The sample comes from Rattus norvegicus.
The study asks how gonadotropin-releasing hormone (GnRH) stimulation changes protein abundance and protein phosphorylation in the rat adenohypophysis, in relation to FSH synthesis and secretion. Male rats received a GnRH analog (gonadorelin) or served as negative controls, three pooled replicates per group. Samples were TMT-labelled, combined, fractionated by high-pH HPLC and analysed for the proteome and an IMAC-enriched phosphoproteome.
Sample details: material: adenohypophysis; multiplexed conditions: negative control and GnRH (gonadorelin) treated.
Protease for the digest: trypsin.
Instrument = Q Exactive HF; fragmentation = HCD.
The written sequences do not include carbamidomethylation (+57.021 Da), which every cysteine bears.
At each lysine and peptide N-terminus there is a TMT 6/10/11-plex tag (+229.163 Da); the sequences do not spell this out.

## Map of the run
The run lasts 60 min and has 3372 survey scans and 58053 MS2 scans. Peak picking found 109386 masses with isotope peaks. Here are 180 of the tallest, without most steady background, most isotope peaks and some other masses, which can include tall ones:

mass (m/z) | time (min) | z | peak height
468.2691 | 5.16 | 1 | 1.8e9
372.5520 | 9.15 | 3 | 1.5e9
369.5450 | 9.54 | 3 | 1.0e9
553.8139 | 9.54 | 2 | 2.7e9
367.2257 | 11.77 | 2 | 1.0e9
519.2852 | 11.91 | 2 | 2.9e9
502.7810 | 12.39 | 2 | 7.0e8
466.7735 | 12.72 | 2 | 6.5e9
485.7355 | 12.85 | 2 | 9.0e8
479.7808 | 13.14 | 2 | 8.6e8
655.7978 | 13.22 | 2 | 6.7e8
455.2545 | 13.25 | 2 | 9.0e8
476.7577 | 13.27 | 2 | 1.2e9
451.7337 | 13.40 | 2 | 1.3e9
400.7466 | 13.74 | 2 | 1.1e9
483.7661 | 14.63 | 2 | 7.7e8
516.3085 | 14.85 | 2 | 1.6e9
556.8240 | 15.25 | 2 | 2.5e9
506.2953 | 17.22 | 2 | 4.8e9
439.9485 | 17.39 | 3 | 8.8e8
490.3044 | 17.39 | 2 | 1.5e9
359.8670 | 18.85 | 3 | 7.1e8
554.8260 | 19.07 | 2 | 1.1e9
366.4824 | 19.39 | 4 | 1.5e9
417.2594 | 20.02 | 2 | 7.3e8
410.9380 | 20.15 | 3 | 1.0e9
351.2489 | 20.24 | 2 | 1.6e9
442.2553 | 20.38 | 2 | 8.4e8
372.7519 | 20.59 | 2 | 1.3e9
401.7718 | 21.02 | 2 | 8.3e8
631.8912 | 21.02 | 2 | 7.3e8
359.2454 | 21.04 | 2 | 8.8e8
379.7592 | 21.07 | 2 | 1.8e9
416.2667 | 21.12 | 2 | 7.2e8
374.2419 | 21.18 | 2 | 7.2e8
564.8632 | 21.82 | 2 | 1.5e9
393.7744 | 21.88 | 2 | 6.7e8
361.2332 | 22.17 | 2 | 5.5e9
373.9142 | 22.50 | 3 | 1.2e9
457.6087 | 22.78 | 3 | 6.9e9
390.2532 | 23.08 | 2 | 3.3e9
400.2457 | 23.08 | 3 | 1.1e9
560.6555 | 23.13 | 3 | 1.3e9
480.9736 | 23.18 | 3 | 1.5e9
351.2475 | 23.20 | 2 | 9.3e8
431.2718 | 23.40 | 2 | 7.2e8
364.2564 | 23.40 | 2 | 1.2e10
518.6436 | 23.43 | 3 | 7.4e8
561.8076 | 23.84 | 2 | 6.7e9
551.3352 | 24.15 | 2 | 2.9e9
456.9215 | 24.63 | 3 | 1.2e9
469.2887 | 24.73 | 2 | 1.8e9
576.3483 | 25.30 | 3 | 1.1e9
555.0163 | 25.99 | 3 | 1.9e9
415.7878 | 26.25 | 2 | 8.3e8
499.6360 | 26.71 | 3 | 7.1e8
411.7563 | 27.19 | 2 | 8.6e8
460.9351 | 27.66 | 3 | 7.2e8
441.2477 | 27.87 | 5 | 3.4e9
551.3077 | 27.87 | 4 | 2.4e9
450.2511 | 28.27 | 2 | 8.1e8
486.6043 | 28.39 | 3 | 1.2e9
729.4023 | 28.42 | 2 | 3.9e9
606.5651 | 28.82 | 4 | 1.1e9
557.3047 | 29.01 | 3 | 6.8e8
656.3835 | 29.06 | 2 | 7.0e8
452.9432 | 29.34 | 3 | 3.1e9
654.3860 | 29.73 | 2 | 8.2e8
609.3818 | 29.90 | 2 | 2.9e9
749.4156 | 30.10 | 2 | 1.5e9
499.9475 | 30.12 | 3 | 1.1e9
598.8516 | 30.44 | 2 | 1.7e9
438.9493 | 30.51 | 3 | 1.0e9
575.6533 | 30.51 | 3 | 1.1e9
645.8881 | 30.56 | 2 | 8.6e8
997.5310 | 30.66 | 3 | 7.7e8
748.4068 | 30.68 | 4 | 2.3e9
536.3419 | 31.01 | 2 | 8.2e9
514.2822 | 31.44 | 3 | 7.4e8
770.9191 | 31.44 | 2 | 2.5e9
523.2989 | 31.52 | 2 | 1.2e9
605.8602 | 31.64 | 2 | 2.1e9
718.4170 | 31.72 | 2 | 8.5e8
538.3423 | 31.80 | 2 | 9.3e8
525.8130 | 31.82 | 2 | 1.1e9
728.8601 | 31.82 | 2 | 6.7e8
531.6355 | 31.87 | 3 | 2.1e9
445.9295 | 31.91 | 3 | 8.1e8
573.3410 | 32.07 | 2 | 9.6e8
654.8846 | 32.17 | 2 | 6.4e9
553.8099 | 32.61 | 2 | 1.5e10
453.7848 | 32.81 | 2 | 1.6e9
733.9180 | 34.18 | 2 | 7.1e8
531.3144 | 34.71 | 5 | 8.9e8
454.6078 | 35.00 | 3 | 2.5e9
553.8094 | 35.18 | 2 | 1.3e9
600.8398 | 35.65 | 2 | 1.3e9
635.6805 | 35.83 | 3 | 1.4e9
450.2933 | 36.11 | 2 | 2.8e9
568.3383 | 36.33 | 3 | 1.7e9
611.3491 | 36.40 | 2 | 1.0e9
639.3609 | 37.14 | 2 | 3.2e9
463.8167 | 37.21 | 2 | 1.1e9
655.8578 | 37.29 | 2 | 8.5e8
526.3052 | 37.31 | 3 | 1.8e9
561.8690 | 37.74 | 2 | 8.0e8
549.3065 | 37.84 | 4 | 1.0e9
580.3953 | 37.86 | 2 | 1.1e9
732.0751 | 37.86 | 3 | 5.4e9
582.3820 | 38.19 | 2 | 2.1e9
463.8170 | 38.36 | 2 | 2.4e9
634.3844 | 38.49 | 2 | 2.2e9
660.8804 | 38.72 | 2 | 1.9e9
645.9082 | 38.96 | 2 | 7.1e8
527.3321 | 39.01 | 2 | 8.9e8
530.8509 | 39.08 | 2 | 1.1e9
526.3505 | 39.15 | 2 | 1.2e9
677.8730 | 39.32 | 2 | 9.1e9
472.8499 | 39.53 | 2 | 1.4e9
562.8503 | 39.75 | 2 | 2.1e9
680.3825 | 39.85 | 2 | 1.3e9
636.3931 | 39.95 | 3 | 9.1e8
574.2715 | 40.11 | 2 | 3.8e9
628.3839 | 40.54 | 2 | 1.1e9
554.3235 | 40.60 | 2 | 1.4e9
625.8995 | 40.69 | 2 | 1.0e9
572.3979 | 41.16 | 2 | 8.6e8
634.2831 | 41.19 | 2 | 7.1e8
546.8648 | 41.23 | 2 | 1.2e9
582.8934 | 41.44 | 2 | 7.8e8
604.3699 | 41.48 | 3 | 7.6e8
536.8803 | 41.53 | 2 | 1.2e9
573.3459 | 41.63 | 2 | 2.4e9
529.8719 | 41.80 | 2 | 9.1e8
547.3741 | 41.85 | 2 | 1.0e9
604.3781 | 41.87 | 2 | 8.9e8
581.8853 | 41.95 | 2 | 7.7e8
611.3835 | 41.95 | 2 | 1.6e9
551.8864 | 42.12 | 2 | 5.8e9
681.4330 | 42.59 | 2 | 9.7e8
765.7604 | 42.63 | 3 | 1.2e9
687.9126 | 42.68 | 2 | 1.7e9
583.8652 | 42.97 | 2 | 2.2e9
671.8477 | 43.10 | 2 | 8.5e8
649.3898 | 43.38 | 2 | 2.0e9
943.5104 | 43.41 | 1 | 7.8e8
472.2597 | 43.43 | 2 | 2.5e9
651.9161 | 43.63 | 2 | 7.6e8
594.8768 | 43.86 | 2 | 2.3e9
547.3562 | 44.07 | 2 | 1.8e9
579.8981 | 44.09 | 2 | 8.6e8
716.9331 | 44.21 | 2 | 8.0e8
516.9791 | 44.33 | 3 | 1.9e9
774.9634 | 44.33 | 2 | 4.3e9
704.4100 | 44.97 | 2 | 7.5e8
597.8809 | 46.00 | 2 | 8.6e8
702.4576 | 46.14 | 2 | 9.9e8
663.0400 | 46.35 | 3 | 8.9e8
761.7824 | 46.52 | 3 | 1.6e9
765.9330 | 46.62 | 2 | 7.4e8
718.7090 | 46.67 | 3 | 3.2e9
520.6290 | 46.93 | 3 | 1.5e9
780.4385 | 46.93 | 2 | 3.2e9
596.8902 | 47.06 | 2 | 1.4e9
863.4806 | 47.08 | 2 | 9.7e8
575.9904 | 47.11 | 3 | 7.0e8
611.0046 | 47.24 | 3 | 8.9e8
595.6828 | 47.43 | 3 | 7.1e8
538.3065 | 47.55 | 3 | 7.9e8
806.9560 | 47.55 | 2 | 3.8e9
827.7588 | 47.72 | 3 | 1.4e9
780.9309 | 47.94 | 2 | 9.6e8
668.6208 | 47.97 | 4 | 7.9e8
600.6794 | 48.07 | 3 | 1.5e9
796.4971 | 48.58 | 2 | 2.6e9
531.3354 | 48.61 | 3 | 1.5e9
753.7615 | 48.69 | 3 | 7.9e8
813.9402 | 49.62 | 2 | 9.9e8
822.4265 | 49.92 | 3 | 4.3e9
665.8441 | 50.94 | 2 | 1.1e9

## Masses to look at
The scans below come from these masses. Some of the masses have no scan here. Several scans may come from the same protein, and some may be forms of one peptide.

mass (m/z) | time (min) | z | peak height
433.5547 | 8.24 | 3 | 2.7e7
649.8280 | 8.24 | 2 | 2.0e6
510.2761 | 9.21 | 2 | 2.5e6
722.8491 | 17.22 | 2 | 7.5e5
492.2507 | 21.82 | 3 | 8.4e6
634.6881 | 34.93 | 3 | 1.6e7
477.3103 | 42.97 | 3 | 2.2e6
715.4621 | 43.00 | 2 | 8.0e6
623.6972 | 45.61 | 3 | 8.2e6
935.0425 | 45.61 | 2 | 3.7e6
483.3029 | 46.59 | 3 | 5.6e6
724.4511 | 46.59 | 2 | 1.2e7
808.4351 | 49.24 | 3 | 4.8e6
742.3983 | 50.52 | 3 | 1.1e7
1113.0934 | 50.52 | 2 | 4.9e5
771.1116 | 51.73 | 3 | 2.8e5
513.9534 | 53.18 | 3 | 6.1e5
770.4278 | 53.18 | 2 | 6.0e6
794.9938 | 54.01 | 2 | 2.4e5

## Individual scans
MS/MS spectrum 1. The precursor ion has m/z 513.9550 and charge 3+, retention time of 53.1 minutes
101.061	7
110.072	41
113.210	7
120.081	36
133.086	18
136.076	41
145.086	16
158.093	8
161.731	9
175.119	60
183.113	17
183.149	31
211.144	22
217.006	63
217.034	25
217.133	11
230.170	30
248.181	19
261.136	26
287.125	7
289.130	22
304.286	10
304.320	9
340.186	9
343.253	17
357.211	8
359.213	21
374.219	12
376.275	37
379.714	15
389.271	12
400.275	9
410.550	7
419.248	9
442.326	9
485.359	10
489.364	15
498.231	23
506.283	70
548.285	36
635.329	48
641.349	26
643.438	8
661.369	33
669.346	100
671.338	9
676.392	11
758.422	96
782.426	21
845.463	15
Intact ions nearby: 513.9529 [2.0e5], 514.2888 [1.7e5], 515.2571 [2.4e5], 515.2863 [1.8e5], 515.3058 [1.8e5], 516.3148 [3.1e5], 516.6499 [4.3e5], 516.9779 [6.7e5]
First choice: EFYIPLEMLR
Posterior probability: 0.99
From: Phosphatidylinositol 4-kinase alpha (Pi4ka, O08662)
Peaks accounted for: {"y1": 175.119, "y3": 419.248, "y4": 548.285, "y5": 661.369, "y6": 758.422, "y6^2": 379.714, "b1": 359.213, "b2": 506.283, "b3": 669.346, "b4": 782.426, "y1-17": 158.093, "a3": 641.349, "IP-28 internal": 183.149, "IP internal": 211.144, "PLE internal": 340.186, "imm. F": 120.081, "imm. Y": 136.076, "tag ion": 230.170}

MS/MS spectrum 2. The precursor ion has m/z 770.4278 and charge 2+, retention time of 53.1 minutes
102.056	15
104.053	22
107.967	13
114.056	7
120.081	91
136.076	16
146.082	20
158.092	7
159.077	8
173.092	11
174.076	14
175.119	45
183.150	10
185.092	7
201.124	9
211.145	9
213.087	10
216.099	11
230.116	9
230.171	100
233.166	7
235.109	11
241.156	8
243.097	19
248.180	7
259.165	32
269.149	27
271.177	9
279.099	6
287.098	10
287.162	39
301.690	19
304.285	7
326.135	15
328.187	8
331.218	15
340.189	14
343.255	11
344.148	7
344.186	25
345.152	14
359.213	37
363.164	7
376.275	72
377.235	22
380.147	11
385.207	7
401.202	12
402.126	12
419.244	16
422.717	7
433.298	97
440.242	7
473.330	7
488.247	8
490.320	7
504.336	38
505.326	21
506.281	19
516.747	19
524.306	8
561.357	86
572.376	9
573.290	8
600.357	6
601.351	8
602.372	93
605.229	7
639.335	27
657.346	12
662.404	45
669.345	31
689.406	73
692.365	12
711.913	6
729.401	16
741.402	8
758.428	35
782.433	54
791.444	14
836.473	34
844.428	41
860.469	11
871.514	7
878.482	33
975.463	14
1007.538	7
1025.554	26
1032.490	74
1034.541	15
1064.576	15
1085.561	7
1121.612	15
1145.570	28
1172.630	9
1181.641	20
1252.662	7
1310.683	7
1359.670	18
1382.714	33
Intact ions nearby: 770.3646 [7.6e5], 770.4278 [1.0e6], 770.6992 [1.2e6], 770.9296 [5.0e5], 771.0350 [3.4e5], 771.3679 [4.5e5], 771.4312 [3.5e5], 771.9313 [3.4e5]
The same neutral mass as scan 1, in a different charge state and at about the same time. Shared peaks include scan 1's b1, b2, b3, b4, y1, y3 and y6.
First choice: EFYIPLEMLR
Posterior probability: 0.99
From: Phosphatidylinositol 4-kinase alpha (Pi4ka, O08662)
Peaks accounted for: {"y1": 175.119, "y3": 419.244, "y6": 758.428, "y7": 871.514, "y9": 1181.641, "b1": 359.213, "b2": 506.281, "b3": 669.345, "b4": 782.433, "b7": 1121.612, "b8": 1252.662, "y1-17": 158.092, "y2-17": 271.177, "y6-17": 741.402, "a1": 331.218, "PLE internal": 340.189, "imm. E": 102.056, "imm. M": 104.053, "imm. F": 120.081, "imm. Y": 136.076, "tag ion": 230.171}

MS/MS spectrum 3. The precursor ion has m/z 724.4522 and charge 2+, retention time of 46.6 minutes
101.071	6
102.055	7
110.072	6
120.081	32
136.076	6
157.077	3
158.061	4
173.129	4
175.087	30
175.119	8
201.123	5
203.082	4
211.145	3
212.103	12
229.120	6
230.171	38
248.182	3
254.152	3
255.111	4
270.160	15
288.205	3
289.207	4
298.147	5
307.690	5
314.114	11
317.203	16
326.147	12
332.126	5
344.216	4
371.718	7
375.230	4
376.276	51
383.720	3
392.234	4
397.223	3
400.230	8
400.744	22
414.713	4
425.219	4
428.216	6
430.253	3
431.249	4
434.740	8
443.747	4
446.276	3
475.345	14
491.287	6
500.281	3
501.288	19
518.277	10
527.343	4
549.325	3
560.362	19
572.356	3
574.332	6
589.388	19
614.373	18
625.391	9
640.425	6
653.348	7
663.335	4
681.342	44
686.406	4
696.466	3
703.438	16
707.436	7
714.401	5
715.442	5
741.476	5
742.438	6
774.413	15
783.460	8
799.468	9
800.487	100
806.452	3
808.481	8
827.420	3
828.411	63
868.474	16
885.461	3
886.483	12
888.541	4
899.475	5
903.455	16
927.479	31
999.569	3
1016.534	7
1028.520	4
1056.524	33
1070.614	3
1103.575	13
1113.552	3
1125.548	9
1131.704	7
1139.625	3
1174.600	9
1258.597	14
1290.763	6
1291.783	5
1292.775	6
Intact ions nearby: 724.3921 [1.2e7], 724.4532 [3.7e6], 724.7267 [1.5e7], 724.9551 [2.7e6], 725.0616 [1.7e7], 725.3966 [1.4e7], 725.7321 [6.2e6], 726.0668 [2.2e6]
First choice: SPLLTFPSK
Posterior probability: 0.99
From: Phosphatidylinositol 4-kinase alpha (Pi4ka, O08662)
Peaks accounted for: {"y1": 376.276, "y3": 560.362, "y4": 707.436, "y5": 808.481, "y8": 1131.704, "b1": 317.203, "b3": 527.343, "b4": 640.425, "b5": 741.476, "b6": 888.541, "y2-17": 446.276, "a1": 289.207, "prec-18^2": 715.442, "imm. F": 120.081, "tag ion": 230.171}

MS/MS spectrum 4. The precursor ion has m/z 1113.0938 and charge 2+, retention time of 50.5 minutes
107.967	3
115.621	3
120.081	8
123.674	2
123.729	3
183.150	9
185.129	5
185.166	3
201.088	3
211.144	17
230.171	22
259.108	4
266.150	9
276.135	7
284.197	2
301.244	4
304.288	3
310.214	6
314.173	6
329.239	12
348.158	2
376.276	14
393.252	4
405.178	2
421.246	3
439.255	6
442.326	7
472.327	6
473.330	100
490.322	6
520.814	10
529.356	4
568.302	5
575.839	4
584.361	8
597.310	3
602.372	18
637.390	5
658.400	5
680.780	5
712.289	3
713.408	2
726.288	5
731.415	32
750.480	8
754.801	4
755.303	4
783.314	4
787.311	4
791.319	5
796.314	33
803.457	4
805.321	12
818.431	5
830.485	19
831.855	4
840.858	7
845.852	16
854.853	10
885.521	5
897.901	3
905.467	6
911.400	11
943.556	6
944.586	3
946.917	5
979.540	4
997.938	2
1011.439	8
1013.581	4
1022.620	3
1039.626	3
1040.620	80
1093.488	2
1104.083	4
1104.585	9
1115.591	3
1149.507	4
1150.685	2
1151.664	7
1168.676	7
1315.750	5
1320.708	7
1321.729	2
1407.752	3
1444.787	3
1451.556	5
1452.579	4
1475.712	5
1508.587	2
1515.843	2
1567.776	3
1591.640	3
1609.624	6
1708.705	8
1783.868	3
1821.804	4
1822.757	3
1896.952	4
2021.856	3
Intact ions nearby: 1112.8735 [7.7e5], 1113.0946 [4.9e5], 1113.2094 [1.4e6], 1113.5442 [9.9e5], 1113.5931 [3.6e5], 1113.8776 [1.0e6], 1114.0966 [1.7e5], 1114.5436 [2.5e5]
First choice: VLSECSPLMNDIFNK
Posterior probability: 0.99
From: Coatomer subunit beta (Copb1, P23514)
Peaks accounted for: {"y1": 376.276, "y2": 490.322, "y3": 637.390, "y4": 750.480, "y6": 979.540, "y9": 1320.708, "y10": 1407.752, "y11": 1567.776, "y13": 1783.868, "y14": 1896.952, "b1": 329.239, "b2": 442.326, "b3": 529.356, "b4": 658.400, "b5": 818.431, "b6": 905.467, "b8": 1115.591, "b11": 1475.712, "a1": 301.244, "prec-18^2": 1104.083, "prec-17^2": 1104.585, "imm. F": 120.081, "tag ion": 230.171}

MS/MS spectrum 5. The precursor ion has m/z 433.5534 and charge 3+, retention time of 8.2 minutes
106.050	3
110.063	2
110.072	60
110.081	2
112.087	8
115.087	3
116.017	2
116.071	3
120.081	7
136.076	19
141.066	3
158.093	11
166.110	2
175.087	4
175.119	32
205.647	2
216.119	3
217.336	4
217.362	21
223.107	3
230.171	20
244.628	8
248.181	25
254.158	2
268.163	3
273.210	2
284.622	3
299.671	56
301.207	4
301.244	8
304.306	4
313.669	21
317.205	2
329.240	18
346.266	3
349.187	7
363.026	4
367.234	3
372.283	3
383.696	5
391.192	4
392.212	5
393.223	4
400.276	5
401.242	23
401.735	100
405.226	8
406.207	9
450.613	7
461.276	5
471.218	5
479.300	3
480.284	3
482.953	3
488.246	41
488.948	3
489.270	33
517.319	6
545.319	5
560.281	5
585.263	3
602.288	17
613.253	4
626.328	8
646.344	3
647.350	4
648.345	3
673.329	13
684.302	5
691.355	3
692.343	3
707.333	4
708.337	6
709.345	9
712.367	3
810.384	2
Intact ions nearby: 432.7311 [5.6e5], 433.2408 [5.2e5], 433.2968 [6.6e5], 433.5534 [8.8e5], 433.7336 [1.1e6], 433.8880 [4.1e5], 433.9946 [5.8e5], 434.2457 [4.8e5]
First choice: VCHANPSER
Posterior probability: 0.99
From: Coatomer subunit beta (Copb1, P23514)
Peaks accounted for: {"y1": 175.119, "y3": 391.192, "y4": 488.246, "y4^2": 244.628, "y5": 602.288, "y6": 673.329, "y7": 810.384, "b1": 329.240, "b2": 489.270, "b3": 626.328, "b3^2": 313.669, "b4^2": 349.187, "b5^2": 406.207, "y1-17": 158.093, "y4-17": 471.218, "y5-17": 585.263, "a1": 301.244, "a2": 461.276, "imm. H": 110.072, "imm. R-17": 112.087, "tag ion": 230.171}

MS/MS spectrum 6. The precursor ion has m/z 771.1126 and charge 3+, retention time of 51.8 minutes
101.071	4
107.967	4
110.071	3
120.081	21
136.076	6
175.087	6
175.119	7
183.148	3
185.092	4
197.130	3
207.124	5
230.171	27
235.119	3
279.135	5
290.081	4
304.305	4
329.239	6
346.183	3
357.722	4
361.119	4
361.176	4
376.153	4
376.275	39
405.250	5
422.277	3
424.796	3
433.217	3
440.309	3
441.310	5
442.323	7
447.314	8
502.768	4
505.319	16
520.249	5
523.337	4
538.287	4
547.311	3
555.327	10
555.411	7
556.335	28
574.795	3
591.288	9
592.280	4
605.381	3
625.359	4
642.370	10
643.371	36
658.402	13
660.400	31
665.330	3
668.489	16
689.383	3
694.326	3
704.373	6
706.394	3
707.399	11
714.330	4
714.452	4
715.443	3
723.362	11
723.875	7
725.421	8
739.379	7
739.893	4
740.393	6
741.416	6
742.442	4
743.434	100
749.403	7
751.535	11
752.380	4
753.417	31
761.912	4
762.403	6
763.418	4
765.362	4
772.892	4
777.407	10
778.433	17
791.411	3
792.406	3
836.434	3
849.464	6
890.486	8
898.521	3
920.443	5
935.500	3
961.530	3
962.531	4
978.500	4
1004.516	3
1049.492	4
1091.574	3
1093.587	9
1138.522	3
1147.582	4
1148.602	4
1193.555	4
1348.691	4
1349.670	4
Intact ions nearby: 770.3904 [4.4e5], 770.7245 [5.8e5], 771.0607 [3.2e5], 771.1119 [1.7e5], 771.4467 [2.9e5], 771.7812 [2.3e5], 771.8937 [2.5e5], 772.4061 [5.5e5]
First choice: VILITPPPLCEAAW[Oxidation]EK
Posterior probability: 0.90
From: Isoamyl acetate-hydrolyzing esterase 1 homolog (Iah1, Q711G3)
Peaks accounted for: {"y1": 376.275, "y2": 505.319, "y3": 707.399, "y4": 778.433, "y5": 849.464, "y6": 978.500, "y7": 1138.522, "y9": 1348.691, "y10^2": 723.362, "y14^2": 935.500, "b1": 329.239, "b2": 442.323, "b3": 555.411, "b4": 668.489, "y3-18": 689.383, "b5-18": 751.535, "CEA internal": 361.119, "PPPL internal": 405.250, "ILIT internal": 441.310, "PPPLCE internal": 694.326, "tag ion": 230.171}

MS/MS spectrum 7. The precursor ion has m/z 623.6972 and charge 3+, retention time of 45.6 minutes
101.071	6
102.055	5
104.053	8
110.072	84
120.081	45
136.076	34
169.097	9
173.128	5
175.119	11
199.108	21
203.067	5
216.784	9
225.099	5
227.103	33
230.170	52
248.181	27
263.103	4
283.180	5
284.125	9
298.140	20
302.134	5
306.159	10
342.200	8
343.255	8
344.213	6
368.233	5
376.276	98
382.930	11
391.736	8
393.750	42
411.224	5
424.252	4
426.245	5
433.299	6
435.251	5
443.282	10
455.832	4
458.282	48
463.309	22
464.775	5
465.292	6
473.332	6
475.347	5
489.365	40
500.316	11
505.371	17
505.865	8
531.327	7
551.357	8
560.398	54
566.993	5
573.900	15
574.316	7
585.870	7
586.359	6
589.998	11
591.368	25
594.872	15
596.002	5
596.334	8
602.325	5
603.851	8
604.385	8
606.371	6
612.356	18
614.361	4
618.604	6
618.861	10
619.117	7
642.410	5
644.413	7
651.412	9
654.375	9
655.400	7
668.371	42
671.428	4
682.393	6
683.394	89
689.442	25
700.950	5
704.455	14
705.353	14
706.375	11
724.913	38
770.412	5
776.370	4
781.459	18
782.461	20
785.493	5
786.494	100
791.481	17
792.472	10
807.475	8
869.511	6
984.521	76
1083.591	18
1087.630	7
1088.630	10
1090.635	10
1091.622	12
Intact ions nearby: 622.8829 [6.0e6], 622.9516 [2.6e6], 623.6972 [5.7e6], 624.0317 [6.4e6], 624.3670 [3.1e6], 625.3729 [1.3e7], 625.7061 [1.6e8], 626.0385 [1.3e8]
First choice: LDPGAVSDVPEAIK
Posterior probability: 0.99
From: Phosphatidylinositol 4-kinase alpha (Pi4ka, O08662)
Peaks accounted for: {"y1": 376.276, "y2": 489.365, "y3": 560.398, "y4": 689.442, "y5": 786.494, "y5^2": 393.750, "y6^2": 443.282, "y8": 1087.630, "b1": 343.255, "b2": 458.282, "b4": 612.356, "b5": 683.394, "b6": 782.461, "b8": 984.521, "b9": 1083.591, "y4-18": 671.428, "a5": 655.400, "VSD-18 internal": 284.125, "PEA internal": 298.140, "VSD internal": 302.134, "PEAI internal": 411.224, "imm. E": 102.055, "tag ion": 230.170}

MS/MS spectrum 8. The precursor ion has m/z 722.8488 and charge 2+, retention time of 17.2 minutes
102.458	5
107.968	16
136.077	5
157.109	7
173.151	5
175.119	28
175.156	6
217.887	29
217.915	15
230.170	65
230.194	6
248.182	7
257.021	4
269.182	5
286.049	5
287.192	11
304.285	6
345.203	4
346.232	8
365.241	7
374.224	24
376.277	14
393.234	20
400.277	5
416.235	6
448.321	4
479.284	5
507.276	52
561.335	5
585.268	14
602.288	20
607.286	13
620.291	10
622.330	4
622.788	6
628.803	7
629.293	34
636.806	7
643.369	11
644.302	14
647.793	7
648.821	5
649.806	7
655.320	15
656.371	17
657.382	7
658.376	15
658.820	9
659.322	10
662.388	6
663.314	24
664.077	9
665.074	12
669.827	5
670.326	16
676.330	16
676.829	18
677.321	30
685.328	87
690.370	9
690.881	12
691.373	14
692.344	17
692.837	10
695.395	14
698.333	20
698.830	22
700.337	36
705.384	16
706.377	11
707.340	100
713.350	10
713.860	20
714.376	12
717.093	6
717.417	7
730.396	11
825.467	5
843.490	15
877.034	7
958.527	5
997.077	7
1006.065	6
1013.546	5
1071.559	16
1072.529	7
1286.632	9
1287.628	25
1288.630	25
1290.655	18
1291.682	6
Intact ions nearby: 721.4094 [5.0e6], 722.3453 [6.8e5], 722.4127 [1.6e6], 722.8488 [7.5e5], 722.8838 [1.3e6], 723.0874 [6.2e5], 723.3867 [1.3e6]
First choice: none found

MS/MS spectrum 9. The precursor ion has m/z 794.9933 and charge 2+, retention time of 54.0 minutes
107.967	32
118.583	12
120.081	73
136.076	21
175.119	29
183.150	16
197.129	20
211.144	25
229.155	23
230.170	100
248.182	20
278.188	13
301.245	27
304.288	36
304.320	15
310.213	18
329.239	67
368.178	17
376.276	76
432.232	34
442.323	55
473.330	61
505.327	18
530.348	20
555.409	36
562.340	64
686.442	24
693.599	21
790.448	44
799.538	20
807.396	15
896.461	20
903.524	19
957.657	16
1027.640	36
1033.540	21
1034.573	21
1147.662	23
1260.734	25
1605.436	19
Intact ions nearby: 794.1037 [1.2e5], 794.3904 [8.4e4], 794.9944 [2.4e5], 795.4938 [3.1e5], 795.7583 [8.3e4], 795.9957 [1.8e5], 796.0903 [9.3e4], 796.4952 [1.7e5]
First choice: VIIMILN[Deamidated]GEK
Posterior probability: 0.99
From: Coatomer subunit beta (Copb1, P23514)
Peaks accounted for: {"y1": 376.276, "y2": 505.327, "y3": 562.340, "y5": 790.448, "y6": 903.524, "y7": 1034.573, "y8": 1147.662, "y9": 1260.734, "b1": 329.239, "b2": 442.323, "b3": 555.409, "b4": 686.442, "b5": 799.538, "b7": 1027.640, "a1": 301.245, "tag ion": 230.170}

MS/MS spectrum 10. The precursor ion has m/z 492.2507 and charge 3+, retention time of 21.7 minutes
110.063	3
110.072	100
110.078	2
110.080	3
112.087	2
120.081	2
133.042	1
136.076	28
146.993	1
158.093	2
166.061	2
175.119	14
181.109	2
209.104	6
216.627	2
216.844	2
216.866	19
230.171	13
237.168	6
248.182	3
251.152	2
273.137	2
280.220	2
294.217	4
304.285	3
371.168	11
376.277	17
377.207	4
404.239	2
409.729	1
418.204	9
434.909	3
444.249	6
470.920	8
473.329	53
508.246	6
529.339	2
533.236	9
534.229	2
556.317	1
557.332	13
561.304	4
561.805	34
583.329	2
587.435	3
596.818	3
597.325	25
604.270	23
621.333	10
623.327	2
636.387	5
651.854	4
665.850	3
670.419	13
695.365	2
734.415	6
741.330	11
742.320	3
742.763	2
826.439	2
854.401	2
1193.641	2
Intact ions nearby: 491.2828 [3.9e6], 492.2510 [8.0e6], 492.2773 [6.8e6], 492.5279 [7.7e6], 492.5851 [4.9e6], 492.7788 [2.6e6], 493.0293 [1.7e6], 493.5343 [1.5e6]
First choice: M[Oxidation]MLIHADQDR
Posterior probability: 0.95
From: Coatomer subunit beta (Copb1, P23514)
Peaks accounted for: {"y1": 175.119, "y3": 418.204, "y4": 533.236, "y5": 604.270, "y6": 741.330, "y6^2": 371.168, "b1": 377.207, "b2": 508.246, "b3": 621.333, "b4": 734.415, "y1-17": 158.093, "b2-64": 444.249, "b3-64": 557.332, "b4-64": 670.419, "prec-64^3": 470.920, "imm. H": 110.072, "imm. R-17": 112.087, "tag ion": 230.171}

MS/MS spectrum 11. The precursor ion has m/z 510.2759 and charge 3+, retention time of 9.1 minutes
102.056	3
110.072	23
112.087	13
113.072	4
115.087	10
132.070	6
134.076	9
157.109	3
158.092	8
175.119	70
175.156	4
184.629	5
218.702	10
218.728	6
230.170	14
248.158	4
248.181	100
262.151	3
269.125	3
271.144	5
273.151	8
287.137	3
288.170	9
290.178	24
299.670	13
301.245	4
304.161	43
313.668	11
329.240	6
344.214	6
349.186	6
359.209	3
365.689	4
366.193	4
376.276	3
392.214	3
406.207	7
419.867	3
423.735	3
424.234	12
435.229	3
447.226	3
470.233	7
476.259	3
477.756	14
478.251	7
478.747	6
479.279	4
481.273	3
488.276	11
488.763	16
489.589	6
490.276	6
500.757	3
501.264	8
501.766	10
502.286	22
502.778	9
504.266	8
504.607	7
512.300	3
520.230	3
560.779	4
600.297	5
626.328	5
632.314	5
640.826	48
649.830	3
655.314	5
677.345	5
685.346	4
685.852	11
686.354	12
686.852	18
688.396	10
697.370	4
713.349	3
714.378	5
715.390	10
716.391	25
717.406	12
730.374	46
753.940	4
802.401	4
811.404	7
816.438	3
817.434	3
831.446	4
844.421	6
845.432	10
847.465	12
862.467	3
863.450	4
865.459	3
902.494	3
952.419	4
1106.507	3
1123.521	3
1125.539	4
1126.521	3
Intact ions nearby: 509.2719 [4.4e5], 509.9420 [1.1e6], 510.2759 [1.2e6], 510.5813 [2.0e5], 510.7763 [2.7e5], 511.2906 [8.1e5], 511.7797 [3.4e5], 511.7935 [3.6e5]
First choice: VCHANPSERAR with an M+3 precursor
Posterior probability: 0.75
From: Coatomer subunit beta (Copb1, P23514), if the peptide is right
Peaks accounted for: {"y1": 175.119, "y6": 715.390, "b1": 329.240, "b3": 626.328, "b3^2": 313.668, "b4": 697.370, "b4^2": 349.186, "b5": 811.404, "b5^2": 406.207, "b9^2": 640.826, "y1-18": 157.109, "y1-17": 158.092, "b9-17^2": 632.314, "a1": 301.245, "imm. E": 102.056, "imm. H": 110.072, "imm. R-17": 112.087, "tag ion": 230.170, "y6 13C": 716.391}

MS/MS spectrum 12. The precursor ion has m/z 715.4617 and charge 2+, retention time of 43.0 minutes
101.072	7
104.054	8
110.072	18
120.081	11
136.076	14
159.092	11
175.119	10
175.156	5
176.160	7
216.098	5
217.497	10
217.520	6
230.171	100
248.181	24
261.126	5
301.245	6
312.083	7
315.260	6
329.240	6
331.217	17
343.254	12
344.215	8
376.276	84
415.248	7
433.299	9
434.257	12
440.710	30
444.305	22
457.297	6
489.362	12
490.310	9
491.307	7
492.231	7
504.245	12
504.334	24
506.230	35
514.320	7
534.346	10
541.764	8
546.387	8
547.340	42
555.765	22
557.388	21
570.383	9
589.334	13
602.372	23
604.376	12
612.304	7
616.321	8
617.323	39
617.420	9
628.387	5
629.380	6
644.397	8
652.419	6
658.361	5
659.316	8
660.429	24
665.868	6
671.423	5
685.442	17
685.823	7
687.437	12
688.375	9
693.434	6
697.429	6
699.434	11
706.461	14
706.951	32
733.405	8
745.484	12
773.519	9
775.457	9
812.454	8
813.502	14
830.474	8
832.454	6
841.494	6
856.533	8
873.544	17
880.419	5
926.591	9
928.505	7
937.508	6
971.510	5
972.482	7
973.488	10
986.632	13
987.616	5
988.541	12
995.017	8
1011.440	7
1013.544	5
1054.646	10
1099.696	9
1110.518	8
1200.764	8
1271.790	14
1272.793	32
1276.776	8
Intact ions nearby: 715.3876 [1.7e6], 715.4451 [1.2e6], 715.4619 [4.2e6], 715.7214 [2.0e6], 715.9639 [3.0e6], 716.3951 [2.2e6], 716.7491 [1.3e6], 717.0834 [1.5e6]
First choice: TLLQQLQK
Posterior probability: 0.99
From: Cyclic AMP-responsive element-binding protein 3-like protein 1 (Creb3l1, Q66HA2) (or a close relative)
Peaks accounted for: {"y1": 376.276, "y2": 504.334, "y3": 617.420, "y4": 745.484, "y5": 873.544, "y6": 986.632, "y7": 1099.696, "b1": 331.217, "b2": 444.305, "b3": 557.388, "b4": 685.442, "b5": 813.502, "b6": 926.591, "b7": 1054.646, "prec-18^2": 706.461, "prec-17^2": 706.951, "imm. Q": 101.072, "tag ion": 230.171}

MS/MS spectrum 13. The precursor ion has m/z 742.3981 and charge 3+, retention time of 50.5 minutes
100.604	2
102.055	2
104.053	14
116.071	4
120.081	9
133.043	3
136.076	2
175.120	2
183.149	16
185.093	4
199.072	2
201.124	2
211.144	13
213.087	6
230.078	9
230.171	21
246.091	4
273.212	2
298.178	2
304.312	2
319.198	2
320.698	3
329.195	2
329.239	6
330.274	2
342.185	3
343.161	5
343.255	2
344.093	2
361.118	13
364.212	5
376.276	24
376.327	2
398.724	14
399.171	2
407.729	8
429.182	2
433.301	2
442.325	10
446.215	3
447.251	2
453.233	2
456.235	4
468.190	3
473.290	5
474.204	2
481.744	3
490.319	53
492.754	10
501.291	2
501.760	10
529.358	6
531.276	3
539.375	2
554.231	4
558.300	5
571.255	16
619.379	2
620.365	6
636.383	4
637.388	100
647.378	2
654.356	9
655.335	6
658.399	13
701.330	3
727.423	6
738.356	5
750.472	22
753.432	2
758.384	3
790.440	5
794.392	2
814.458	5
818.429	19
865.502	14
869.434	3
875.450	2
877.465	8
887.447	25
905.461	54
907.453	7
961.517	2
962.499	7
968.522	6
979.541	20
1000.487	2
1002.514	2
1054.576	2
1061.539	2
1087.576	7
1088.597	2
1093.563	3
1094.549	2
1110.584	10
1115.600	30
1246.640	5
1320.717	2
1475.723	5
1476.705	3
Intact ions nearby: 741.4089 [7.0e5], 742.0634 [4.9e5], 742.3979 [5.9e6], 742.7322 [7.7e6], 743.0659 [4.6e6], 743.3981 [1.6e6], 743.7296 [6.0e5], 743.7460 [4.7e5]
The same neutral mass as scan 4, at another charge and at about the same time. The peaks in common include that scan's b8, b11, y1, y2, y3, y4, y6 and y9.
First choice: VLSECSPLMNDIFNK
Posterior probability: 0.99
From: Coatomer subunit beta (Copb1, P23514)
Peaks accounted for: {"y1": 376.276, "y2": 490.319, "y3": 637.388, "y3^2": 319.198, "y4": 750.472, "y5": 865.502, "y6": 979.541, "y7": 1110.584, "y9": 1320.717, "b1": 329.239, "b2": 442.325, "b3": 529.358, "b4": 658.399, "b5": 818.429, "b6": 905.461, "b7": 1002.514, "b8": 1115.600, "b9": 1246.640, "b11": 1475.723, "y2-17": 473.290, "y3-18": 619.379, "y3-17": 620.365, "y7-17": 1093.563, "b6-18": 887.447, "a5": 790.440, "a6": 877.465, "PL-28 internal": 183.149, "SP internal": 185.093, "LS internal": 201.124, "PL internal": 211.144, "ND internal": 230.078, "MN internal": 246.091, "SPL internal": 298.178, "PLM internal": 342.185, "NDI internal": 343.161, "MND internal": 361.118, "LMND internal": 474.204, "PLMND internal": 571.255, "imm. E": 102.055, "imm. M": 104.053, "imm. F": 120.081, "imm. C(cam)": 133.043, "tag ion": 230.171}

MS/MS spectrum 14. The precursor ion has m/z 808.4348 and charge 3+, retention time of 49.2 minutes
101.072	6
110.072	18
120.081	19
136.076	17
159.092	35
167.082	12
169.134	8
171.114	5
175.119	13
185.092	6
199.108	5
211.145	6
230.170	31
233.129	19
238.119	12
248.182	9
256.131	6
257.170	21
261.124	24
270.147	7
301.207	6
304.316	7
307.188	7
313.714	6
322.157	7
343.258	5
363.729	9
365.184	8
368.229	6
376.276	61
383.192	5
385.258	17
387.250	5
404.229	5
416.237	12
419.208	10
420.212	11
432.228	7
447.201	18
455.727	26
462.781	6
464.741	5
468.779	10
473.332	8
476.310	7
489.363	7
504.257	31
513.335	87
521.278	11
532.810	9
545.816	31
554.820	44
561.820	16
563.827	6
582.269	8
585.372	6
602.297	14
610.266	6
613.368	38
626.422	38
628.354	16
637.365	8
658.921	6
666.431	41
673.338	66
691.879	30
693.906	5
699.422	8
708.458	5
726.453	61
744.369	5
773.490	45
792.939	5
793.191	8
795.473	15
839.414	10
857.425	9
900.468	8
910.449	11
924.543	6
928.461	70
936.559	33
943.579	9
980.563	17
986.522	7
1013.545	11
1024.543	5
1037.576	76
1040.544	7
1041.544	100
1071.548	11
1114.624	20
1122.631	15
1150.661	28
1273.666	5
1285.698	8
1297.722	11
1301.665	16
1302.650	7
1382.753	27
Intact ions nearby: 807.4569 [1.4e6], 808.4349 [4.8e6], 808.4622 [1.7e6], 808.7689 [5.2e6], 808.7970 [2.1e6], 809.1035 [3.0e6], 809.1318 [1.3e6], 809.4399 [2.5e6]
First choice: ADGEAPSALPYWYFLHK
Posterior probability: 0.99
From: Isoform 2 of Elongation factor 1-delta (Eef1d, Q68FR9-2) (or a close relative)
Peaks accounted for: {"y1": 376.276, "y2": 513.335, "y2^2": 257.170, "y3": 626.422, "y3^2": 313.714, "y4": 773.490, "y4^2": 387.250, "y5": 936.559, "y5^2": 468.779, "y6": 1122.631, "y6^2": 561.820, "y7": 1285.698, "y8": 1382.753, "y8^2": 691.879, "b1": 301.207, "b2": 416.237, "b4": 602.297, "b5": 673.338, "b7": 857.425, "b8": 928.461, "b9": 1041.544, "b11": 1301.665, "b7-18": 839.414, "b8-18": 910.449, "a8": 900.468, "a9": 1013.545, "a11": 1273.666, "PS-18 internal": 167.082, "PS internal": 185.092, "LP internal": 211.145, "PY-28 internal": 233.129, "APS-18 internal": 238.119, "APS internal": 256.131, "PY internal": 261.124, "PYW internal": 447.201, "PYWY internal": 610.266, "imm. H": 110.072, "imm. F": 120.081, "imm. Y": 136.076, "imm. W": 159.092, "tag ion": 230.170}
Looks chimeric with: VFHLPTTTFIGGQEPALPLR (3+, m/z 808.46): y1 175.119, y3 385.258, b2 476.310, b3 613.368, y6 666.431, b4 726.453, y7 795.473, y10 1037.576, y11 1150.661

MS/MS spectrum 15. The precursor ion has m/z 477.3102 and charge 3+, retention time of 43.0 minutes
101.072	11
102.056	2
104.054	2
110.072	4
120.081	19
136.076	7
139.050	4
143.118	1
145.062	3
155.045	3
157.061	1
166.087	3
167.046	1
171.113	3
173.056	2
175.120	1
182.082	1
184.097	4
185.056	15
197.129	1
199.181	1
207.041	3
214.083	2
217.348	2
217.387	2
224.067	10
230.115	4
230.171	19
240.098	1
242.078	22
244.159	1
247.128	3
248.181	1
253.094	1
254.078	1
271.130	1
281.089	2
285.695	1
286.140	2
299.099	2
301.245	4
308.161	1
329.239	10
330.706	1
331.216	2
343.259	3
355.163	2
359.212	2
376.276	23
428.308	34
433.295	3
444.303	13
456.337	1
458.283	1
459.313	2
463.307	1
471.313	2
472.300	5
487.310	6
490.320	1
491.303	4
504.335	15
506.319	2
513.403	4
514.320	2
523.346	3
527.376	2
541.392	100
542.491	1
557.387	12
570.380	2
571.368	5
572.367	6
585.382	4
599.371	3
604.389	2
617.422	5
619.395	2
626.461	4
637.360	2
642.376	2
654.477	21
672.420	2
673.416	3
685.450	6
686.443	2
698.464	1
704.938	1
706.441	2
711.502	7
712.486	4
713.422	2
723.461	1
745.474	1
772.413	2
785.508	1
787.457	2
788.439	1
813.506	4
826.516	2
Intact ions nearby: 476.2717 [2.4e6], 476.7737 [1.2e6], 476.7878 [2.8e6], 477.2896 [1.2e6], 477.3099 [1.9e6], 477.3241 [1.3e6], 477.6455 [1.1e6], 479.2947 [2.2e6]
The same neutral mass as scan 12, at another charge and at about the same time. Shared peaks include scan 12's b2, b3, b4, b5, y1, y2, y3 and y4.
First choice: TLLQQLQK
Posterior probability: 0.99
From: Cyclic AMP-responsive element-binding protein 3-like protein 1 (Creb3l1, Q66HA2) (or a close relative)
Peaks accounted for: {"y1": 376.276, "y2": 504.335, "y3": 617.422, "y4": 745.474, "b1": 331.216, "b2": 444.303, "b3": 557.387, "b4": 685.450, "b5": 813.506, "y2-17": 487.310, "y2-17^2": 244.159, "a5": 785.508, "imm. Q": 101.072, "tag ion": 230.171}

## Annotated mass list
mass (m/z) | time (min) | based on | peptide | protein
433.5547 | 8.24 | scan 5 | VCHANPSER | Copb1
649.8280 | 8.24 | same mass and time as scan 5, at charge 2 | VCHANPSER | Copb1
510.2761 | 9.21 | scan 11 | VCHANPSERAR with an M+3 precursor (uncertain) | Copb1, if the peptide is right
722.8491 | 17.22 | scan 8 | no label | -
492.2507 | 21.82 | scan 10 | M[Oxidation]MLIHADQDR | Copb1
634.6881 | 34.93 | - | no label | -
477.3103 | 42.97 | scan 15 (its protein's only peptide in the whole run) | TLLQQLQK | Creb3l1 (or a close relative) (rests on one peptide)
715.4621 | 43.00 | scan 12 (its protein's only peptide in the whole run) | TLLQQLQK | Creb3l1 (or a close relative) (rests on one peptide)
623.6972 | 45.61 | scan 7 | LDPGAVSDVPEAIK | Pi4ka
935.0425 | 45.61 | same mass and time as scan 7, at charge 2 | LDPGAVSDVPEAIK | Pi4ka
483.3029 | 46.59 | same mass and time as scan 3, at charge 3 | SPLLTFPSK | Pi4ka
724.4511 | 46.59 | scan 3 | SPLLTFPSK | Pi4ka
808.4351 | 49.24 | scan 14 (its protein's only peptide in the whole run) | ADGEAPSALPYWYFLHK | Eef1d (or a close relative) (rests on one peptide)
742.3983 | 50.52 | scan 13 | VLSECSPLMNDIFNK | Copb1
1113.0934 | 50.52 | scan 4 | VLSECSPLMNDIFNK | Copb1
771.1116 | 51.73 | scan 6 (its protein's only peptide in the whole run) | VILITPPPLCEAAW[Oxidation]EK | Iah1 (rests on one peptide)
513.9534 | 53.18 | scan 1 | EFYIPLEMLR | Pi4ka
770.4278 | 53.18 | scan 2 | EFYIPLEMLR | Pi4ka
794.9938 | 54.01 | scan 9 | VIIMILN[Deamidated]GEK | Copb1

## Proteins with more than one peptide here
- Scans 1, 2, 3 and 7: 3 peptides of Phosphatidylinositol 4-kinase alpha (Pi4ka, O08662). These scans cover residues 315-324, 824-832 and 1572-1585 of its 2096 residues.
- Scans 4, 5, 9, 10 and 13: 4 peptides of Coatomer subunit beta (Copb1, P23514). These scans cover residues 45-54, 195-204, 234-242 and 619-633 of its 953 residues. Scan 11 may belong here too.